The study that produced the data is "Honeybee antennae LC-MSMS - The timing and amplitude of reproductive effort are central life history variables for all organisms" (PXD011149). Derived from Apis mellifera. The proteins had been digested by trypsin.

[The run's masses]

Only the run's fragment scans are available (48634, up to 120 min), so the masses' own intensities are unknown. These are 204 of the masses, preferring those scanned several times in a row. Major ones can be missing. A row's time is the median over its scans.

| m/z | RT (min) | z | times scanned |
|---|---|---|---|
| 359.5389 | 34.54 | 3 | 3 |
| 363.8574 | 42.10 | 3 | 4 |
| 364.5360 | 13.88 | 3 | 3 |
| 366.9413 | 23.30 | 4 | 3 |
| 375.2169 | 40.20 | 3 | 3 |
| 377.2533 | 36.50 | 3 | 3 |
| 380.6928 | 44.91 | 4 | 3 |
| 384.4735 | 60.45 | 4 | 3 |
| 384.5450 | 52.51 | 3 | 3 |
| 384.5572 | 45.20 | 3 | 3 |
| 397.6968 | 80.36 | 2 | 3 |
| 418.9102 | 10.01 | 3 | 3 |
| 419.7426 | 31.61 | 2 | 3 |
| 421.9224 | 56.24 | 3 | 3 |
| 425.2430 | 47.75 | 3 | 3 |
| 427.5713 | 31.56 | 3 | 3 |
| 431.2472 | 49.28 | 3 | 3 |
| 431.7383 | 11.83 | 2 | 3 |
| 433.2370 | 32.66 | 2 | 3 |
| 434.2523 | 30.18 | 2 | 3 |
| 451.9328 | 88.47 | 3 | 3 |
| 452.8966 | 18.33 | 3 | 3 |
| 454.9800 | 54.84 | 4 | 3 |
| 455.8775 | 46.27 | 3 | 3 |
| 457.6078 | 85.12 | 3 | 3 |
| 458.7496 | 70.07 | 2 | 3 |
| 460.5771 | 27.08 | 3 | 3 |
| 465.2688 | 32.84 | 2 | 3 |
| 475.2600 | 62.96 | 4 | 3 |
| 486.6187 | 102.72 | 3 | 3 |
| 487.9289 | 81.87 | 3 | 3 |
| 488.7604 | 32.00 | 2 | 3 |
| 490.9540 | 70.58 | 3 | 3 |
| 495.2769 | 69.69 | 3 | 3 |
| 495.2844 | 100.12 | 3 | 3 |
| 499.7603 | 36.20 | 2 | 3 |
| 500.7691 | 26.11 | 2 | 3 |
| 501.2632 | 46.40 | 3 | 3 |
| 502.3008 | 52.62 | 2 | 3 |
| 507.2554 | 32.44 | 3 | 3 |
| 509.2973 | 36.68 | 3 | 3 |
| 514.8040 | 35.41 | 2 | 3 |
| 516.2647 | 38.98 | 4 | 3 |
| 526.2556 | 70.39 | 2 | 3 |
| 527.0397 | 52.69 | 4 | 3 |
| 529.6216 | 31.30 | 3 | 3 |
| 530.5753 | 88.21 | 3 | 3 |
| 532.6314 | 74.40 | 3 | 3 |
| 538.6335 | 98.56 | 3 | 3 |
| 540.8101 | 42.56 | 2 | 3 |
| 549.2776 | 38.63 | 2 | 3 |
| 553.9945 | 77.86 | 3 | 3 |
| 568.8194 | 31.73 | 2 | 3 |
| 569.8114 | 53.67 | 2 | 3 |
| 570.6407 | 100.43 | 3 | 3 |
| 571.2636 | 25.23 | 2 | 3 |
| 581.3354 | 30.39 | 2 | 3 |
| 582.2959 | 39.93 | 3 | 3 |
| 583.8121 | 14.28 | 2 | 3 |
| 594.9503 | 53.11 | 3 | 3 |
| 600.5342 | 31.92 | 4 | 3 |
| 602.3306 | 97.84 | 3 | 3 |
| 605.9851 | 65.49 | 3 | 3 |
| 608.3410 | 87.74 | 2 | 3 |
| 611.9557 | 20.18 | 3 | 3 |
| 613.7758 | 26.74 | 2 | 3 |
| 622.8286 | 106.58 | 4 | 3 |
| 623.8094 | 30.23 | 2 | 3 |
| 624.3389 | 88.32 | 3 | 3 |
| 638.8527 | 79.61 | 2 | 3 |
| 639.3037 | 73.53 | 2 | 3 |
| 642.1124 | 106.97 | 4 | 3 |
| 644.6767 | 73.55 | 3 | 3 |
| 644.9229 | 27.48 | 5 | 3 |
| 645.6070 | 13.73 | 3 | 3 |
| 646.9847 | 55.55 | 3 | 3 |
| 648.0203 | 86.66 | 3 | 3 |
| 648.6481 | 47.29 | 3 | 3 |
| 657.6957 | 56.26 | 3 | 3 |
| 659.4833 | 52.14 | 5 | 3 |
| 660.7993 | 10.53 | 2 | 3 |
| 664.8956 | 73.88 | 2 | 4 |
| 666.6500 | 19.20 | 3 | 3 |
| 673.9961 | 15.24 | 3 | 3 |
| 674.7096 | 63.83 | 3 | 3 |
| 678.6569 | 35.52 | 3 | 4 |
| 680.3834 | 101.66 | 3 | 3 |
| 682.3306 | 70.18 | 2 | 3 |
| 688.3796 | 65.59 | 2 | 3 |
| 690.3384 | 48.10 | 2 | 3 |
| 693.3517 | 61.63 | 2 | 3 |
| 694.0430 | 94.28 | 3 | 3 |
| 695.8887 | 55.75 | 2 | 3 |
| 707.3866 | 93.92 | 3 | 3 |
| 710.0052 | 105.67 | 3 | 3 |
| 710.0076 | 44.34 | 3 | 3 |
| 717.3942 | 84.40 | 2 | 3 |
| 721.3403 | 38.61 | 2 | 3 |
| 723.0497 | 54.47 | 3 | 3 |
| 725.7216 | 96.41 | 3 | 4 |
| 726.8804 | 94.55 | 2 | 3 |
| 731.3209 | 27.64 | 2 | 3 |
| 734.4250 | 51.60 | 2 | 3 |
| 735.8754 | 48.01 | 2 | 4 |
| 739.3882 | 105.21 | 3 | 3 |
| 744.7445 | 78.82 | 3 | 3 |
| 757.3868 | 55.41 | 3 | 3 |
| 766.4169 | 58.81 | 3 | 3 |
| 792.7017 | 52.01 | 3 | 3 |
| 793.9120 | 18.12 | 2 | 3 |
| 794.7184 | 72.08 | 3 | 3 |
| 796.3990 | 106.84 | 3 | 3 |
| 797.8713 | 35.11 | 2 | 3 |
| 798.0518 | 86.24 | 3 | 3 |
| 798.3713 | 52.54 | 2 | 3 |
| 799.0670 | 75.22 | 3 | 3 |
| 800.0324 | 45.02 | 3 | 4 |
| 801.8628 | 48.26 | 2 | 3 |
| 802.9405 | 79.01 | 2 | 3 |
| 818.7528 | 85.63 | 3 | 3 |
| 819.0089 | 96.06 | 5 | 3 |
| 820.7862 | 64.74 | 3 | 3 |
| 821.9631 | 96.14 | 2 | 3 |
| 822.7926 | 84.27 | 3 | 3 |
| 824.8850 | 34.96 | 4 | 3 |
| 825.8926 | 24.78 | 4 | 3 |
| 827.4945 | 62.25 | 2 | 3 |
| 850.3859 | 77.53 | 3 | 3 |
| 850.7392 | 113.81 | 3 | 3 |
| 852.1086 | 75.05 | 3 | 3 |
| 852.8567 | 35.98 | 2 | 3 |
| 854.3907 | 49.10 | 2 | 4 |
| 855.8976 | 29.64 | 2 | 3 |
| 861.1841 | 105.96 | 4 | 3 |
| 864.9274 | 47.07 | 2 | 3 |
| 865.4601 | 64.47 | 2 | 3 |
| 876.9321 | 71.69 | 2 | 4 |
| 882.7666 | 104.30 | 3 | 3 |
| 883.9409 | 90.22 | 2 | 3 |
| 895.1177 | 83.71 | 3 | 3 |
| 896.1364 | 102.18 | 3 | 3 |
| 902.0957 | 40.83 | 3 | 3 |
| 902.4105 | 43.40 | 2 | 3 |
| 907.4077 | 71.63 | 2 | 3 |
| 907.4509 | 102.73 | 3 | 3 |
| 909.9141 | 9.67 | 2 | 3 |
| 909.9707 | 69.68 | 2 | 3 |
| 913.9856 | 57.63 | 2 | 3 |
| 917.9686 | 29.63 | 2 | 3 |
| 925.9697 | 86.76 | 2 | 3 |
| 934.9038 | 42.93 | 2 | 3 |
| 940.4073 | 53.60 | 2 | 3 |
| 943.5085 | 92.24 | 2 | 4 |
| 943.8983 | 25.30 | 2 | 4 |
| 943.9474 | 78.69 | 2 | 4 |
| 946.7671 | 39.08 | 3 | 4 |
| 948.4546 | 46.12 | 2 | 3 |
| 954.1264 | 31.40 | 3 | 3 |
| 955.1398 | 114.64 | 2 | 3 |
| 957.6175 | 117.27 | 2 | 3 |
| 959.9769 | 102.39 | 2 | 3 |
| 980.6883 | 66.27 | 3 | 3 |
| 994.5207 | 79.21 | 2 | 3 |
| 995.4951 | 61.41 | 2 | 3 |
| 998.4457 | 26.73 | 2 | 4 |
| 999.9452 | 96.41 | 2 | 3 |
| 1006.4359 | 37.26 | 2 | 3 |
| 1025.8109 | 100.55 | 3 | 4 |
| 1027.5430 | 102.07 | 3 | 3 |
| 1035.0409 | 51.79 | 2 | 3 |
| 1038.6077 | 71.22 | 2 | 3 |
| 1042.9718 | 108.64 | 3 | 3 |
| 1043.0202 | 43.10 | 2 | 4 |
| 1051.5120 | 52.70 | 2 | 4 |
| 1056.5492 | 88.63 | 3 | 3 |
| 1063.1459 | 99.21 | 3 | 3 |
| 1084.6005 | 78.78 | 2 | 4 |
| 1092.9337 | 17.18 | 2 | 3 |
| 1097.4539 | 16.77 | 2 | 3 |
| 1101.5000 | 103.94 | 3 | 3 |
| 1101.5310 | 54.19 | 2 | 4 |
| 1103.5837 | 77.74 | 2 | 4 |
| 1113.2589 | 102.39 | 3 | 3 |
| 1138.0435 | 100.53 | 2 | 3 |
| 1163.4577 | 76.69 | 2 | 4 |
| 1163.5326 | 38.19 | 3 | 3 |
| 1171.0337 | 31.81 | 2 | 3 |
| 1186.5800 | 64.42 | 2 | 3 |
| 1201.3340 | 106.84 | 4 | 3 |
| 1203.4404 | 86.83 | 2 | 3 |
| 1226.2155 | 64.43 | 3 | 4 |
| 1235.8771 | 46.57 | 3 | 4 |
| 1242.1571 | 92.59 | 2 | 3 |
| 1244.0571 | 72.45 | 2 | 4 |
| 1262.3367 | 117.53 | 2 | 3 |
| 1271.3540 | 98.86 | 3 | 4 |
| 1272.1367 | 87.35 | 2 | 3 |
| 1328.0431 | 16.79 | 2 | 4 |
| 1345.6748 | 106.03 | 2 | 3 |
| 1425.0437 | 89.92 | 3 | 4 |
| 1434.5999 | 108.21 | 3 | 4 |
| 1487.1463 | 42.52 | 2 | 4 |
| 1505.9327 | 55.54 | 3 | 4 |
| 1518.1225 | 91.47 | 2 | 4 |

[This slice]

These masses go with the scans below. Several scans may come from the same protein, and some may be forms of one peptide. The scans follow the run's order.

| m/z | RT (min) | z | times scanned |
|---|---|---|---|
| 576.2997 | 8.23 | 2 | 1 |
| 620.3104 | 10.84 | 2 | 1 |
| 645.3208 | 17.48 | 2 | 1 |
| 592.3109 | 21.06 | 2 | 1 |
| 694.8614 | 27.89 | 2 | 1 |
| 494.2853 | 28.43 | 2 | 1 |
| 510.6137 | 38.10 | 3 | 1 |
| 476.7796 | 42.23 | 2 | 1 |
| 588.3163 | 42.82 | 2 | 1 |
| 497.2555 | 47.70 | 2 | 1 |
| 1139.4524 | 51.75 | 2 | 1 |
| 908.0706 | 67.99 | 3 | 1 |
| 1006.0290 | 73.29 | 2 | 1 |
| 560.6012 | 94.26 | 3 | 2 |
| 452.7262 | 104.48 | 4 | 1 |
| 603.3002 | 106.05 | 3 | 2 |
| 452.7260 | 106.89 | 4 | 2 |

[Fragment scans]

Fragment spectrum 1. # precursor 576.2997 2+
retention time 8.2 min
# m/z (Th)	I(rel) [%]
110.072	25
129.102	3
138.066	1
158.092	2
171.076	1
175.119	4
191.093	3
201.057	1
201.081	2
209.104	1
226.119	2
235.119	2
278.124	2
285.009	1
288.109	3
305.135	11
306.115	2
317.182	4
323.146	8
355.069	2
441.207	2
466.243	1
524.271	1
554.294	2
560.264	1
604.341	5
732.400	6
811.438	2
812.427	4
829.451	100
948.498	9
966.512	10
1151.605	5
Matched peaks: 175.12 (y1 +R), 604.34 (y5), 732.40 (y6 +Q), 829.45 (y7 +P), 966.51 (y8 +H), 323.15 (b3 +NAH), 811.44 (y7-H2O), 812.43 (y7-NH3), 948.50 (y8-H2O), 305.14 (b3-H2O), 158.09 (a2), 209.10 (int(AH)), 226.12 (int(PQ)), 235.12 (int(HP)), 441.21 (int(PQSQ)), 554.29 (int(PQSQI)), 110.07 (immonium H)
Peptide call: NAHPQSQITR, 99%
From: Actin-interacting protein 1 (412495, A0A7M7RAR1)

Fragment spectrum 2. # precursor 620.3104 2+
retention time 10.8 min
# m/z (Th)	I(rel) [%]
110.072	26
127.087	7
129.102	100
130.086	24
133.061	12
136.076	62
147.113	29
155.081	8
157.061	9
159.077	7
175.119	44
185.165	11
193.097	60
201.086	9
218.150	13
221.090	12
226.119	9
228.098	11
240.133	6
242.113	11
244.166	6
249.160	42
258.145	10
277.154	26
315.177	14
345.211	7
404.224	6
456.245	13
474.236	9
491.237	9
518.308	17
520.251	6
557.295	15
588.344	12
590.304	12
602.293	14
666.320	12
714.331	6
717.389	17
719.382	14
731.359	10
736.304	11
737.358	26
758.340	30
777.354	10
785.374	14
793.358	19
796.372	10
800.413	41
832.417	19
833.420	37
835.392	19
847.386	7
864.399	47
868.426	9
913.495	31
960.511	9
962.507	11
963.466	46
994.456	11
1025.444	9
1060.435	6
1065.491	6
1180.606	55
Matched peaks: 147.11 (y1 +K), 518.31 (y4 +TNR), 793.36 (y6 +C(+57.02)D), 864.40 (y7 +A), 963.47 (y8 +V), 277.15 (b2 +YL), 129.10 (y1-H2O), 130.09 (y1-NH3), 249.16 (a2), 136.08 (immonium Y)
Peptide call: YLVAC(+57.02)DTNRK, 85%
From: Actin-interacting protein 1 (412495, A0A7M7RAR1)

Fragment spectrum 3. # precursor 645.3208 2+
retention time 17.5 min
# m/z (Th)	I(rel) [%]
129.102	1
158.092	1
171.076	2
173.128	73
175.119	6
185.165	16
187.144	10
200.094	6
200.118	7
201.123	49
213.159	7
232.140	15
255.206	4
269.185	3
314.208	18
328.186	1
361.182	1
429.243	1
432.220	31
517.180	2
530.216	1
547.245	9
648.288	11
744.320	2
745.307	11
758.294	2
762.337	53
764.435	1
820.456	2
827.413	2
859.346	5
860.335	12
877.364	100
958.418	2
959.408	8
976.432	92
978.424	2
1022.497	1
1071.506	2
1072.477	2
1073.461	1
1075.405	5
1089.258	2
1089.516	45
Matched peaks: 175.12 (y1 +R), 232.14 (y2 +G), 361.18 (y3 +E), 432.22 (y4 +A), 547.25 (y5 +D), 648.29 (y6 +T), 762.34 (y7 +N), 877.36 (y8 +D), 976.43 (y9 +V), 1089.52 (y10 +I), 201.12 (b2 +SI), 314.21 (b3 +I), 158.09 (y1-NH3), 530.22 (y5-NH3), 744.32 (y7-H2O), 745.31 (y7-NH3), 859.35 (y8-H2O), 860.34 (y8-NH3), 958.42 (y9-H2O), 959.41 (y9-NH3), 1071.51 (y10-H2O), 173.13 (a2), 185.17 (int(IV-CO)), 213.16 (int(IV)), 328.19 (int(IVD))
Peptide call: SIIVDNTDAEGR, 99%
From: Cytosol aminopeptidase (LOC552109, A0A7M7IS14)

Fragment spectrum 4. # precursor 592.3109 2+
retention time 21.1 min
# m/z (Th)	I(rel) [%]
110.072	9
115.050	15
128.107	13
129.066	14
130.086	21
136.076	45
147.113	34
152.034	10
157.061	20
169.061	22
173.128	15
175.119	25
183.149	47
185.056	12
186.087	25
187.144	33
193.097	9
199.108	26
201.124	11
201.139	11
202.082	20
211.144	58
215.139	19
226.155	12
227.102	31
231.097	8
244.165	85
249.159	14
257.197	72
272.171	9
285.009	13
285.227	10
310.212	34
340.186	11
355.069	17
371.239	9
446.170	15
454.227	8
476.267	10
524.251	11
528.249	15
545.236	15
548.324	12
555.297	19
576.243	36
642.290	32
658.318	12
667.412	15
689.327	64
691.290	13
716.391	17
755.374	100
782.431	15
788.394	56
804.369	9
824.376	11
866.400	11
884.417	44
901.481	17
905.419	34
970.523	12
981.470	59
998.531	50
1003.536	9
Matched peaks: 147.11 (y1 +K), 244.17 (y2 +P), 576.24 (y5 +GC(+57.02)D), 689.33 (y6 +L), 788.39 (y7 +V), 901.48 (y8 +L), 998.53 (y9 +P), 186.09 (b2 +GQ), 130.09 (y1-NH3), 226.16 (y2-H2O), 169.06 (b2-NH3), 310.21 (int(PLV)), 446.17 (int(LGC(+57.02)D))
Peptide call: GQPLVLGC(+57.02)DPK, 99%
From: Actin-interacting protein 1 (412495, A0A7M7RAR1)
Probable co-eluting peptide: SNPEINSYMK [z=2] - 202.08 (b2), 528.25 (y4), 642.29 (y5), 755.37 (y6), 884.42 (y7), 981.47 (y8)

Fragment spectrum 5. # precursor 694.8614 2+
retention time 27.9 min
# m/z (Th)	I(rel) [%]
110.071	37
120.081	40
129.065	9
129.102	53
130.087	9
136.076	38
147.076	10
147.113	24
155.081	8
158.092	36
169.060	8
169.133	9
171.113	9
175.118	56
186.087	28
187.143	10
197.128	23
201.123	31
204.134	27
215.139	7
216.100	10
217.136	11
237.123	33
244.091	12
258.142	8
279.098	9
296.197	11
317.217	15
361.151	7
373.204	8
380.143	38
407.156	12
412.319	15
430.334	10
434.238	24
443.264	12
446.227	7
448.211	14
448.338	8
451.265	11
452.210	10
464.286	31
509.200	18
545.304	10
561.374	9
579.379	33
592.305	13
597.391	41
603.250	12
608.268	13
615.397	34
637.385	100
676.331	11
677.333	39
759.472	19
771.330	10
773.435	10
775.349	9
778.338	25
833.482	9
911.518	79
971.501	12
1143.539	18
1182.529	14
Matched peaks: 147.11 (y1 +K), 204.13 (y2 +G), 317.22 (y3 +I), 464.29 (y4 +F), 759.47 (y7 +PVV), 186.09 (b2 +NA), 129.10 (y1-H2O), 130.09 (y1-NH3), 169.06 (b2-NH3), 158.09 (a2), 120.08 (immonium F)
Peptide call: NADNSQPVVFIGK, 99%
From: Cytosol aminopeptidase (LOC552109, A0A7M7IS14)

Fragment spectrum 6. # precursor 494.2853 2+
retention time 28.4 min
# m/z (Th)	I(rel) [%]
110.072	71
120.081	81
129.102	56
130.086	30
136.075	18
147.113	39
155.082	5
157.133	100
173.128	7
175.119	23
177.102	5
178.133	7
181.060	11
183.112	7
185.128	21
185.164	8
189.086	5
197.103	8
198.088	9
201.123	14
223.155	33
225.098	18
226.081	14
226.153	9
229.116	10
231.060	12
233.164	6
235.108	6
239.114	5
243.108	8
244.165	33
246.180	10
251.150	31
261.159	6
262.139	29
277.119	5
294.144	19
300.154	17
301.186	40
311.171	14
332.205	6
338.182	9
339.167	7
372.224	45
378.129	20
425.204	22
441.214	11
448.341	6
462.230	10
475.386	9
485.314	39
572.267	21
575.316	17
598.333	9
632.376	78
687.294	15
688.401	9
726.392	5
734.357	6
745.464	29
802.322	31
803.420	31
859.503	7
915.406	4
Matched peaks: 147.11 (y1 +K), 244.17 (y2 +P), 301.19 (y3 +G), 372.22 (y4 +A), 632.38 (y6 +FL), 745.46 (y7 +I), 859.50 (y8 +N), 243.11 (b2 +QN), 129.10 (y1-H2O), 130.09 (y1-NH3), 226.15 (y2-H2O), 225.10 (b2-H2O), 226.08 (b2-NH3), 338.18 (b3-H2O), 339.17 (b3-NH3), 598.33 (b5-H2O), 726.39 (b7-H2O), 120.08 (immonium F)
Peptide call: QNIFLAGPK, 99%
From: Cytosol aminopeptidase (LOC552109, A0A7M7IS14)
Probable co-eluting peptide: ALDDFYDK [z=2] - 185.13 (b2), 262.14 (y2), 300.15 (b3), 425.20 (y3), 572.27 (y4), 687.29 (y5), 802.32 (y6), 915.41 (y7)

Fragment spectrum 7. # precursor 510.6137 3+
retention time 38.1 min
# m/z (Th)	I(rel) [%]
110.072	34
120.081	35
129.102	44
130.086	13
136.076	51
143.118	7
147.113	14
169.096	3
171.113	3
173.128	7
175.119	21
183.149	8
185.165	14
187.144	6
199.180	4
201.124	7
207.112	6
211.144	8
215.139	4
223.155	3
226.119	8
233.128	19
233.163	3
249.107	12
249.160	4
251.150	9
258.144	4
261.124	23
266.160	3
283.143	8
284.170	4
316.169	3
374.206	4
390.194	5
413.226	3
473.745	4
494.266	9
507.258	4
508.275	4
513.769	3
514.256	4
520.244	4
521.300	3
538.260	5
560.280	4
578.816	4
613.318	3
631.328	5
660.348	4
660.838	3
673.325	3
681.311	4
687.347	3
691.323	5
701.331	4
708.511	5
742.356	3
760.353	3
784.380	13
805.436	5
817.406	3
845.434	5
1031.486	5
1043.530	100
Matched peaks: 175.12 (y1 +R), 473.75 (y9²⁺), 1043.53 (y10 +P), 578.82 (y11²⁺ +I), 660.35 (y12²⁺ +Y), 211.14 (b2 +LP), 374.21 (b3 +Y), 183.15 (a2), 226.12 (int(PAG)), 136.08 (immonium Y)
Peptide call: LPYIPAGMTGRPTR, 90%
From: Cytosol aminopeptidase (LOC552109, A0A7M7IS14)

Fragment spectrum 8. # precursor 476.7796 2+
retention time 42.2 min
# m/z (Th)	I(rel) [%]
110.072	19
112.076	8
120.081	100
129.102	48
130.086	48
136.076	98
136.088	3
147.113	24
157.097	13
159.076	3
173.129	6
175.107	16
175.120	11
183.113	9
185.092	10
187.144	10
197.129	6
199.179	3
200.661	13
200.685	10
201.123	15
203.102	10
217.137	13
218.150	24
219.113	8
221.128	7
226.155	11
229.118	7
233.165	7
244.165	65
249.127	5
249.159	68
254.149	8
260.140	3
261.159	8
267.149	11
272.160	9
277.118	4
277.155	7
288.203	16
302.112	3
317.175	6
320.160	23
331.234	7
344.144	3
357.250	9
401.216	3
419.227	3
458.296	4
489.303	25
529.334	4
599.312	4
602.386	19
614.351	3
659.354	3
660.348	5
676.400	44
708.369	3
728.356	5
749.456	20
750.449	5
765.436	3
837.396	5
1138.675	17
Matched peaks: 147.11 (y1 +K), 244.17 (y2 +P), 357.25 (y3 +L), 458.30 (y4 +T), 529.33 (y5 +A), 676.40 (y6 +F), 277.16 (b2 +YI), 129.10 (y1-H2O), 130.09 (y1-NH3), 226.16 (y2-H2O), 249.16 (a2), 219.11 (int(FA)), 233.17 (int(IF-CO)), 261.16 (int(IF)), 320.16 (int(FAT)), 120.08 (immonium F), 136.08 (immonium Y)
Peptide call: YIFATLPK, 99%
From: Actin-interacting protein 1 (412495, A0A7M7RAR1)

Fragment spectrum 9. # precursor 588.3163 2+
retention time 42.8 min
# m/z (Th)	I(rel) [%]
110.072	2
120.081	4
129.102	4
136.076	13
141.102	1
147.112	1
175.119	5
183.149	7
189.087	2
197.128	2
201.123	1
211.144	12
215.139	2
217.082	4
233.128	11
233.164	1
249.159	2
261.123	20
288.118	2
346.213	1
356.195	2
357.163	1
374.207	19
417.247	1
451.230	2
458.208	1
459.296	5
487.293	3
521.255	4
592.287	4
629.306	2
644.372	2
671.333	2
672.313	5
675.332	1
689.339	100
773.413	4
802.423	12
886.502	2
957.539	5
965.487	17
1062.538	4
Against scan 7, this peptide measures about 354.20 Da lighter. Recurring here: that scan's b2, b3 and y1. Moved by the same mass: that scan's y10 to 689.34 (y7 here).
Matched peaks: 175.12 (y1 +R), 521.26 (y5), 592.29 (y6 +A), 689.34 (y7 +P), 802.42 (y8 +I), 965.49 (y9 +Y), 1062.54 (y10 +P), 211.14 (b2 +LP), 374.21 (b3 +Y), 487.29 (b4 +I), 671.33 (y7-H2O), 672.31 (y7-NH3), 356.20 (b3-H2O), 183.15 (a2), 346.21 (a3), 459.30 (a4), 233.13 (int(PY-CO)), 261.12 (int(PY)), 458.21 (int(PAGMT)), 136.08 (immonium Y)
Peptide call: LPYIPAGMTGR, 99%
From: Cytosol aminopeptidase (LOC552109, A0A7M7IS14)

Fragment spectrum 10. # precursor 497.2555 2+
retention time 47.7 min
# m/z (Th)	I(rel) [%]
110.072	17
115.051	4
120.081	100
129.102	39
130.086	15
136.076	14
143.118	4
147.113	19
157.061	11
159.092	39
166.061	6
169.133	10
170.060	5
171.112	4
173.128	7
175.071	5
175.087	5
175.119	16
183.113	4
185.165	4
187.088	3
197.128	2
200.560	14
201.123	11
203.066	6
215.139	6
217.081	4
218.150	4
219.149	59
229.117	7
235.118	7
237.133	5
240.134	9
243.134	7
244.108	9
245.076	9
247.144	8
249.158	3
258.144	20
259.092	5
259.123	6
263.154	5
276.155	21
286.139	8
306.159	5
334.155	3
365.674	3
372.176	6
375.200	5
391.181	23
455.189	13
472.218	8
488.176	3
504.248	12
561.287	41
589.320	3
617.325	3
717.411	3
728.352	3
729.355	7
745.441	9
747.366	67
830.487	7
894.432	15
Matched peaks: 147.11 (y1 +K), 276.16 (y2 +E), 391.18 (y3 +D), 561.29 (y5 +GL), 747.37 (y6 +W), 894.43 (y7 +F), 247.14 (b2 +VF), 129.10 (y1-H2O), 130.09 (y1-NH3), 258.14 (y2-H2O), 729.36 (y6-H2O), 365.67 (y6-NH3²⁺), 219.15 (a2), 143.12 (int(GL-CO)), 171.11 (int(GL)), 201.12 (int(LD-CO)), 217.08 (int(DE-CO)), 229.12 (int(LD)), 244.11 (int(WG)), 245.08 (int(DE)), 286.14 (int(GLD)), 306.16 (int(FW-CO)), 334.16 (int(FW)), 472.22 (int(WGLD)), 120.08 (immonium F), 159.09 (immonium W)
Peptide call: VFWGLDEK, 99%
From: Cytosol aminopeptidase (LOC552109, A0A7M7IS14)

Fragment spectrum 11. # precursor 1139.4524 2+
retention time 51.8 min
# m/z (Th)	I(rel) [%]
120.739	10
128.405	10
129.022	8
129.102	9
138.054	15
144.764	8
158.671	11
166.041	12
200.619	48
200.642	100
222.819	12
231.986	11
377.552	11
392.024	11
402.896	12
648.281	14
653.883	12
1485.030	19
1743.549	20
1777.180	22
Matched peaks: -
Peptide call: unknown

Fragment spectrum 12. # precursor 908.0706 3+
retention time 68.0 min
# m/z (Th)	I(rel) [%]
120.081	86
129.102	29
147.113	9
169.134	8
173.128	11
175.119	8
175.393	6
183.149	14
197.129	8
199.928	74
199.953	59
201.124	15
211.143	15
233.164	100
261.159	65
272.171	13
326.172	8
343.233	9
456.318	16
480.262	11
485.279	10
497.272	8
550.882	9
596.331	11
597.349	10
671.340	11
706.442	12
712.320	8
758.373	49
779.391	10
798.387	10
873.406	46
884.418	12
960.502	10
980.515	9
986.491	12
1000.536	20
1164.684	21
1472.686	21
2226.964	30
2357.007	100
Matched peaks: -
Peptide call: no confident match

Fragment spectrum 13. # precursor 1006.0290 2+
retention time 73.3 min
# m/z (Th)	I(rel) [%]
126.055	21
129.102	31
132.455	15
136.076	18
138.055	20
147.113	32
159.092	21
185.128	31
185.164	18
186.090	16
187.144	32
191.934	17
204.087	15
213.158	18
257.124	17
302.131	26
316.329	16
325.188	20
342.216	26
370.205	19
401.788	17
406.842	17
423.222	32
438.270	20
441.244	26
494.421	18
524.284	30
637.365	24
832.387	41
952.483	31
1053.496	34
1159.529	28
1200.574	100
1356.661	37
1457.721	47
Matched peaks: 147.11 (y1 +K), 423.22 (y3 +FE), 637.37 (y5 +TL), 952.48 (y8 +NNS), 1200.57 (y10 +FT), 1356.66 (y12 +GV), 1457.72 (y13 +T), 185.13 (b2 +IA), 129.10 (y1-H2O), 257.12 (int(GGAA))
Peptide call: IALGGAATGVFTNNSTLFEK, 90%
From: Cytosol aminopeptidase (LOC552109, A0A7M7IS14)

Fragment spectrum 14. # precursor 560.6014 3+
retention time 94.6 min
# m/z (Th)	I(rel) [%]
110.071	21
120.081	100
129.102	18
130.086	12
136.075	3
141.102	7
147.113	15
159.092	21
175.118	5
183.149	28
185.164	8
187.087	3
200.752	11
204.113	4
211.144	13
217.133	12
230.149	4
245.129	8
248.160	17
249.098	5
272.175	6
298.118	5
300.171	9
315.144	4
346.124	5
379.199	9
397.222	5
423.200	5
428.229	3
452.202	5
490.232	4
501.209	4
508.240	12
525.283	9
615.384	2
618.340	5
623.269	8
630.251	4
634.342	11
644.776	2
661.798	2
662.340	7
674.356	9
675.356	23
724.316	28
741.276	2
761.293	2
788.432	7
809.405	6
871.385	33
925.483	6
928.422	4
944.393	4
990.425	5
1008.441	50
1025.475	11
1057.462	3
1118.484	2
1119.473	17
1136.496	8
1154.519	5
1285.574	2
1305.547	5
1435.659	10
Matched peaks: 147.11 (y1 +K), 248.16 (y2 +T), 379.20 (y3 +M), 508.24 (y4 +E), 623.27 (y5 +D), 724.32 (y6 +T), 871.39 (y7 +F), 1008.44 (y8 +H), 1136.50 (y9 +Q), 661.80 (y10²⁺ +W), 1435.66 (y11 +L), 245.13 (b2 +FP), 809.41 (b6), 129.10 (y1-H2O), 130.09 (y1-NH3), 230.15 (y2-H2O), 490.23 (y4-H2O), 990.43 (y8-H2O), 1118.48 (y9-H2O), 1119.47 (y9-NH3), 1305.55 (y10-NH3), 217.13 (a2), 183.15 (int(PL-CO)), 211.14 (int(PL)), 272.18 (int(LW-CO)), 300.17 (int(LW)), 315.14 (int(WQ)), 346.12 (int(TDE)), 397.22 (int(PLW)), 428.23 (int(LWQ)), 452.20 (int(WQH)), 501.21 (int(HFTD)), 525.28 (int(PLWQ)), 662.34 (int(PLWQH)), 110.07 (immonium H), 120.08 (immonium F), 159.09 (immonium W)
Peptide call: FPLWQHFTDEMTK, 99%
From: Cytosol aminopeptidase (LOC552109, A0A7M7IS14)

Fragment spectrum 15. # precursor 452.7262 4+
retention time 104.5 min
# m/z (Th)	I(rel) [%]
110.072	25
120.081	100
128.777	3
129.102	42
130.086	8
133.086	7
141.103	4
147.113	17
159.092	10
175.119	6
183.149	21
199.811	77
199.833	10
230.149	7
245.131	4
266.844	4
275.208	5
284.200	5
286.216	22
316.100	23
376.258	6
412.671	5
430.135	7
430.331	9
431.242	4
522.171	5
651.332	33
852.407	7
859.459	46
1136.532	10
Against scan 14, this peptide measures about 128.09 Da heavier. Shared peaks include scan 14's b2 and y1. Moved by the same mass: that scan's y2 to 376.26 (y3 here), y6 to 852.41 (y7 here), y8 to 1136.53 (y9 here).
Matched peaks: 147.11 (y1 +K), 275.21 (y2 +K), 376.26 (y3 +T), 852.41 (y7), 1136.53 (y9 +HF), 245.13 (b2 +FP), 129.10 (y1-H2O), 130.09 (y1-NH3), 110.07 (immonium H), 120.08 (immonium F), 159.09 (immonium W)
Peptide call: FPLWQHFTDEMTKK, 90%
From: Cytosol aminopeptidase (LOC552109, A0A7M7IS14)

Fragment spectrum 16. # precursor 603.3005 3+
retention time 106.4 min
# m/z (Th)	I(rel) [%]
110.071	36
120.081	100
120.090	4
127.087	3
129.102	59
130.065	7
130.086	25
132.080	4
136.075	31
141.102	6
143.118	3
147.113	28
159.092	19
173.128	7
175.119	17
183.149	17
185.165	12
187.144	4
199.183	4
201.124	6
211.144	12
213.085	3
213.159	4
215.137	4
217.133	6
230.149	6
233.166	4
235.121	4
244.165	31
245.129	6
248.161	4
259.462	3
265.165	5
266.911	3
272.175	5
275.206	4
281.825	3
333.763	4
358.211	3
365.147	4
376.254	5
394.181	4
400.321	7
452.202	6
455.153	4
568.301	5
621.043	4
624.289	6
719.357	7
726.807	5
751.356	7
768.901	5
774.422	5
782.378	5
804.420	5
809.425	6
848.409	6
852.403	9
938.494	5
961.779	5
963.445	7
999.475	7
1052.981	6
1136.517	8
Same neutral mass as scan 15, at another charge, but 2 min later. Shared peaks include that scan's b2, y1, y2, y3, y7 and y9.
Matched peaks: 147.11 (y1 +K), 275.21 (y2 +K), 376.25 (y3 +T), 751.36 (y6 +DEM), 852.40 (y7 +T), 999.48 (y8 +F), 1136.52 (y9 +H), 782.38 (y12²⁺ +LWQ), 245.13 (b2 +FP), 358.21 (b3 +L), 129.10 (y1-H2O), 130.09 (y1-NH3), 624.29 (y10-NH3²⁺), 217.13 (a2), 183.15 (int(PL-CO)), 211.14 (int(PL)), 230.15 (int(TK)), 452.20 (int(WQH)), 110.07 (immonium H), 120.08 (immonium F), 159.09 (immonium W)
Peptide call: FPLWQHFTDEMTKK, 99%
From: Cytosol aminopeptidase (LOC552109, A0A7M7IS14)

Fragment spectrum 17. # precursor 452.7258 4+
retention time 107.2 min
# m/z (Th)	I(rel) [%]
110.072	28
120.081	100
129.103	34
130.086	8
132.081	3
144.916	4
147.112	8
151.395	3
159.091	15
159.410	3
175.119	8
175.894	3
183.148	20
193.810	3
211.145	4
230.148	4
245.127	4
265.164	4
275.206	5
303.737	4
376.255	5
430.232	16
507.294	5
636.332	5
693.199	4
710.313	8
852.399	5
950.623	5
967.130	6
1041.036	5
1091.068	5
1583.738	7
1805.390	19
Same precursor as scan 15, but 3 min later. Recurring here: that scan's b2, y1, y2, y3 and y7.
Matched peaks: 147.11 (y1 +K), 275.21 (y2 +K), 376.26 (y3 +T), 507.29 (y4 +M), 636.33 (y5 +E), 852.40 (y7 +TD), 245.13 (b2 +FP), 129.10 (y1-H2O), 130.09 (y1-NH3), 230.15 (int(TK)), 110.07 (immonium H), 120.08 (immonium F), 159.09 (immonium W)
Peptide call: FPLWQHFTDEMTKK, 99%
From: Cytosol aminopeptidase (LOC552109, A0A7M7IS14)

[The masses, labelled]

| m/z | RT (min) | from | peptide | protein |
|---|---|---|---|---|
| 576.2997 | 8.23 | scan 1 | NAHPQSQITR | Actin-interacting protein 1 (A0A7M7RAR1) |
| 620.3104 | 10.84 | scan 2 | YLVAC(+57.02)DTNRK | Actin-interacting protein 1 (A0A7M7RAR1) |
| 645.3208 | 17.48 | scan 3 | SIIVDNTDAEGR | Cytosol aminopeptidase (A0A7M7IS14) |
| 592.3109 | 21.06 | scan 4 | GQPLVLGC(+57.02)DPK | Actin-interacting protein 1 (A0A7M7RAR1) |
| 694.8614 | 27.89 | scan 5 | NADNSQPVVFIGK | Cytosol aminopeptidase (A0A7M7IS14) |
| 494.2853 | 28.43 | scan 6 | QNIFLAGPK | Cytosol aminopeptidase (A0A7M7IS14) |
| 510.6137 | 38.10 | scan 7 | LPYIPAGMTGRPTR | Cytosol aminopeptidase (A0A7M7IS14) |
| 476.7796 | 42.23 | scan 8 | YIFATLPK | Actin-interacting protein 1 (A0A7M7RAR1) |
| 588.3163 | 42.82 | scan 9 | LPYIPAGMTGR | Cytosol aminopeptidase (A0A7M7IS14) |
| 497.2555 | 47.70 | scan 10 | VFWGLDEK | Cytosol aminopeptidase (A0A7M7IS14) |
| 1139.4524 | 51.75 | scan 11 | not assigned | - |
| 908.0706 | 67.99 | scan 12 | not assigned | - |
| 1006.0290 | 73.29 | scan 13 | IALGGAATGVFTNNSTLFEK | Cytosol aminopeptidase (A0A7M7IS14) |
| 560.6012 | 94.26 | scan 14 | FPLWQHFTDEMTK | Cytosol aminopeptidase (A0A7M7IS14) |
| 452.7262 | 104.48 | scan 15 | FPLWQHFTDEMTKK | Cytosol aminopeptidase (A0A7M7IS14) |
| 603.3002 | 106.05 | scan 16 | FPLWQHFTDEMTKK | Cytosol aminopeptidase (A0A7M7IS14) |
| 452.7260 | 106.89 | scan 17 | FPLWQHFTDEMTKK | Cytosol aminopeptidase (A0A7M7IS14) |

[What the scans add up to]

- Scans 1, 2, 4 and 8: 4 peptides of Actin-interacting protein 1 (412495, A0A7M7RAR1). These scans cover residues 7-14, 18-28, 497-506 and 568-577 of its 603 residues.
- Scans 3, 5, 6, 7, 9, 10, 13, 14, 15, 16 and 17: 9 peptides of Cytosol aminopeptidase (LOC552109, A0A7M7IS14). These scans cover residues 63-71, 79-86, 263-275, 350-361, 391-410, 425-438 and 488-501 of its 511 residues.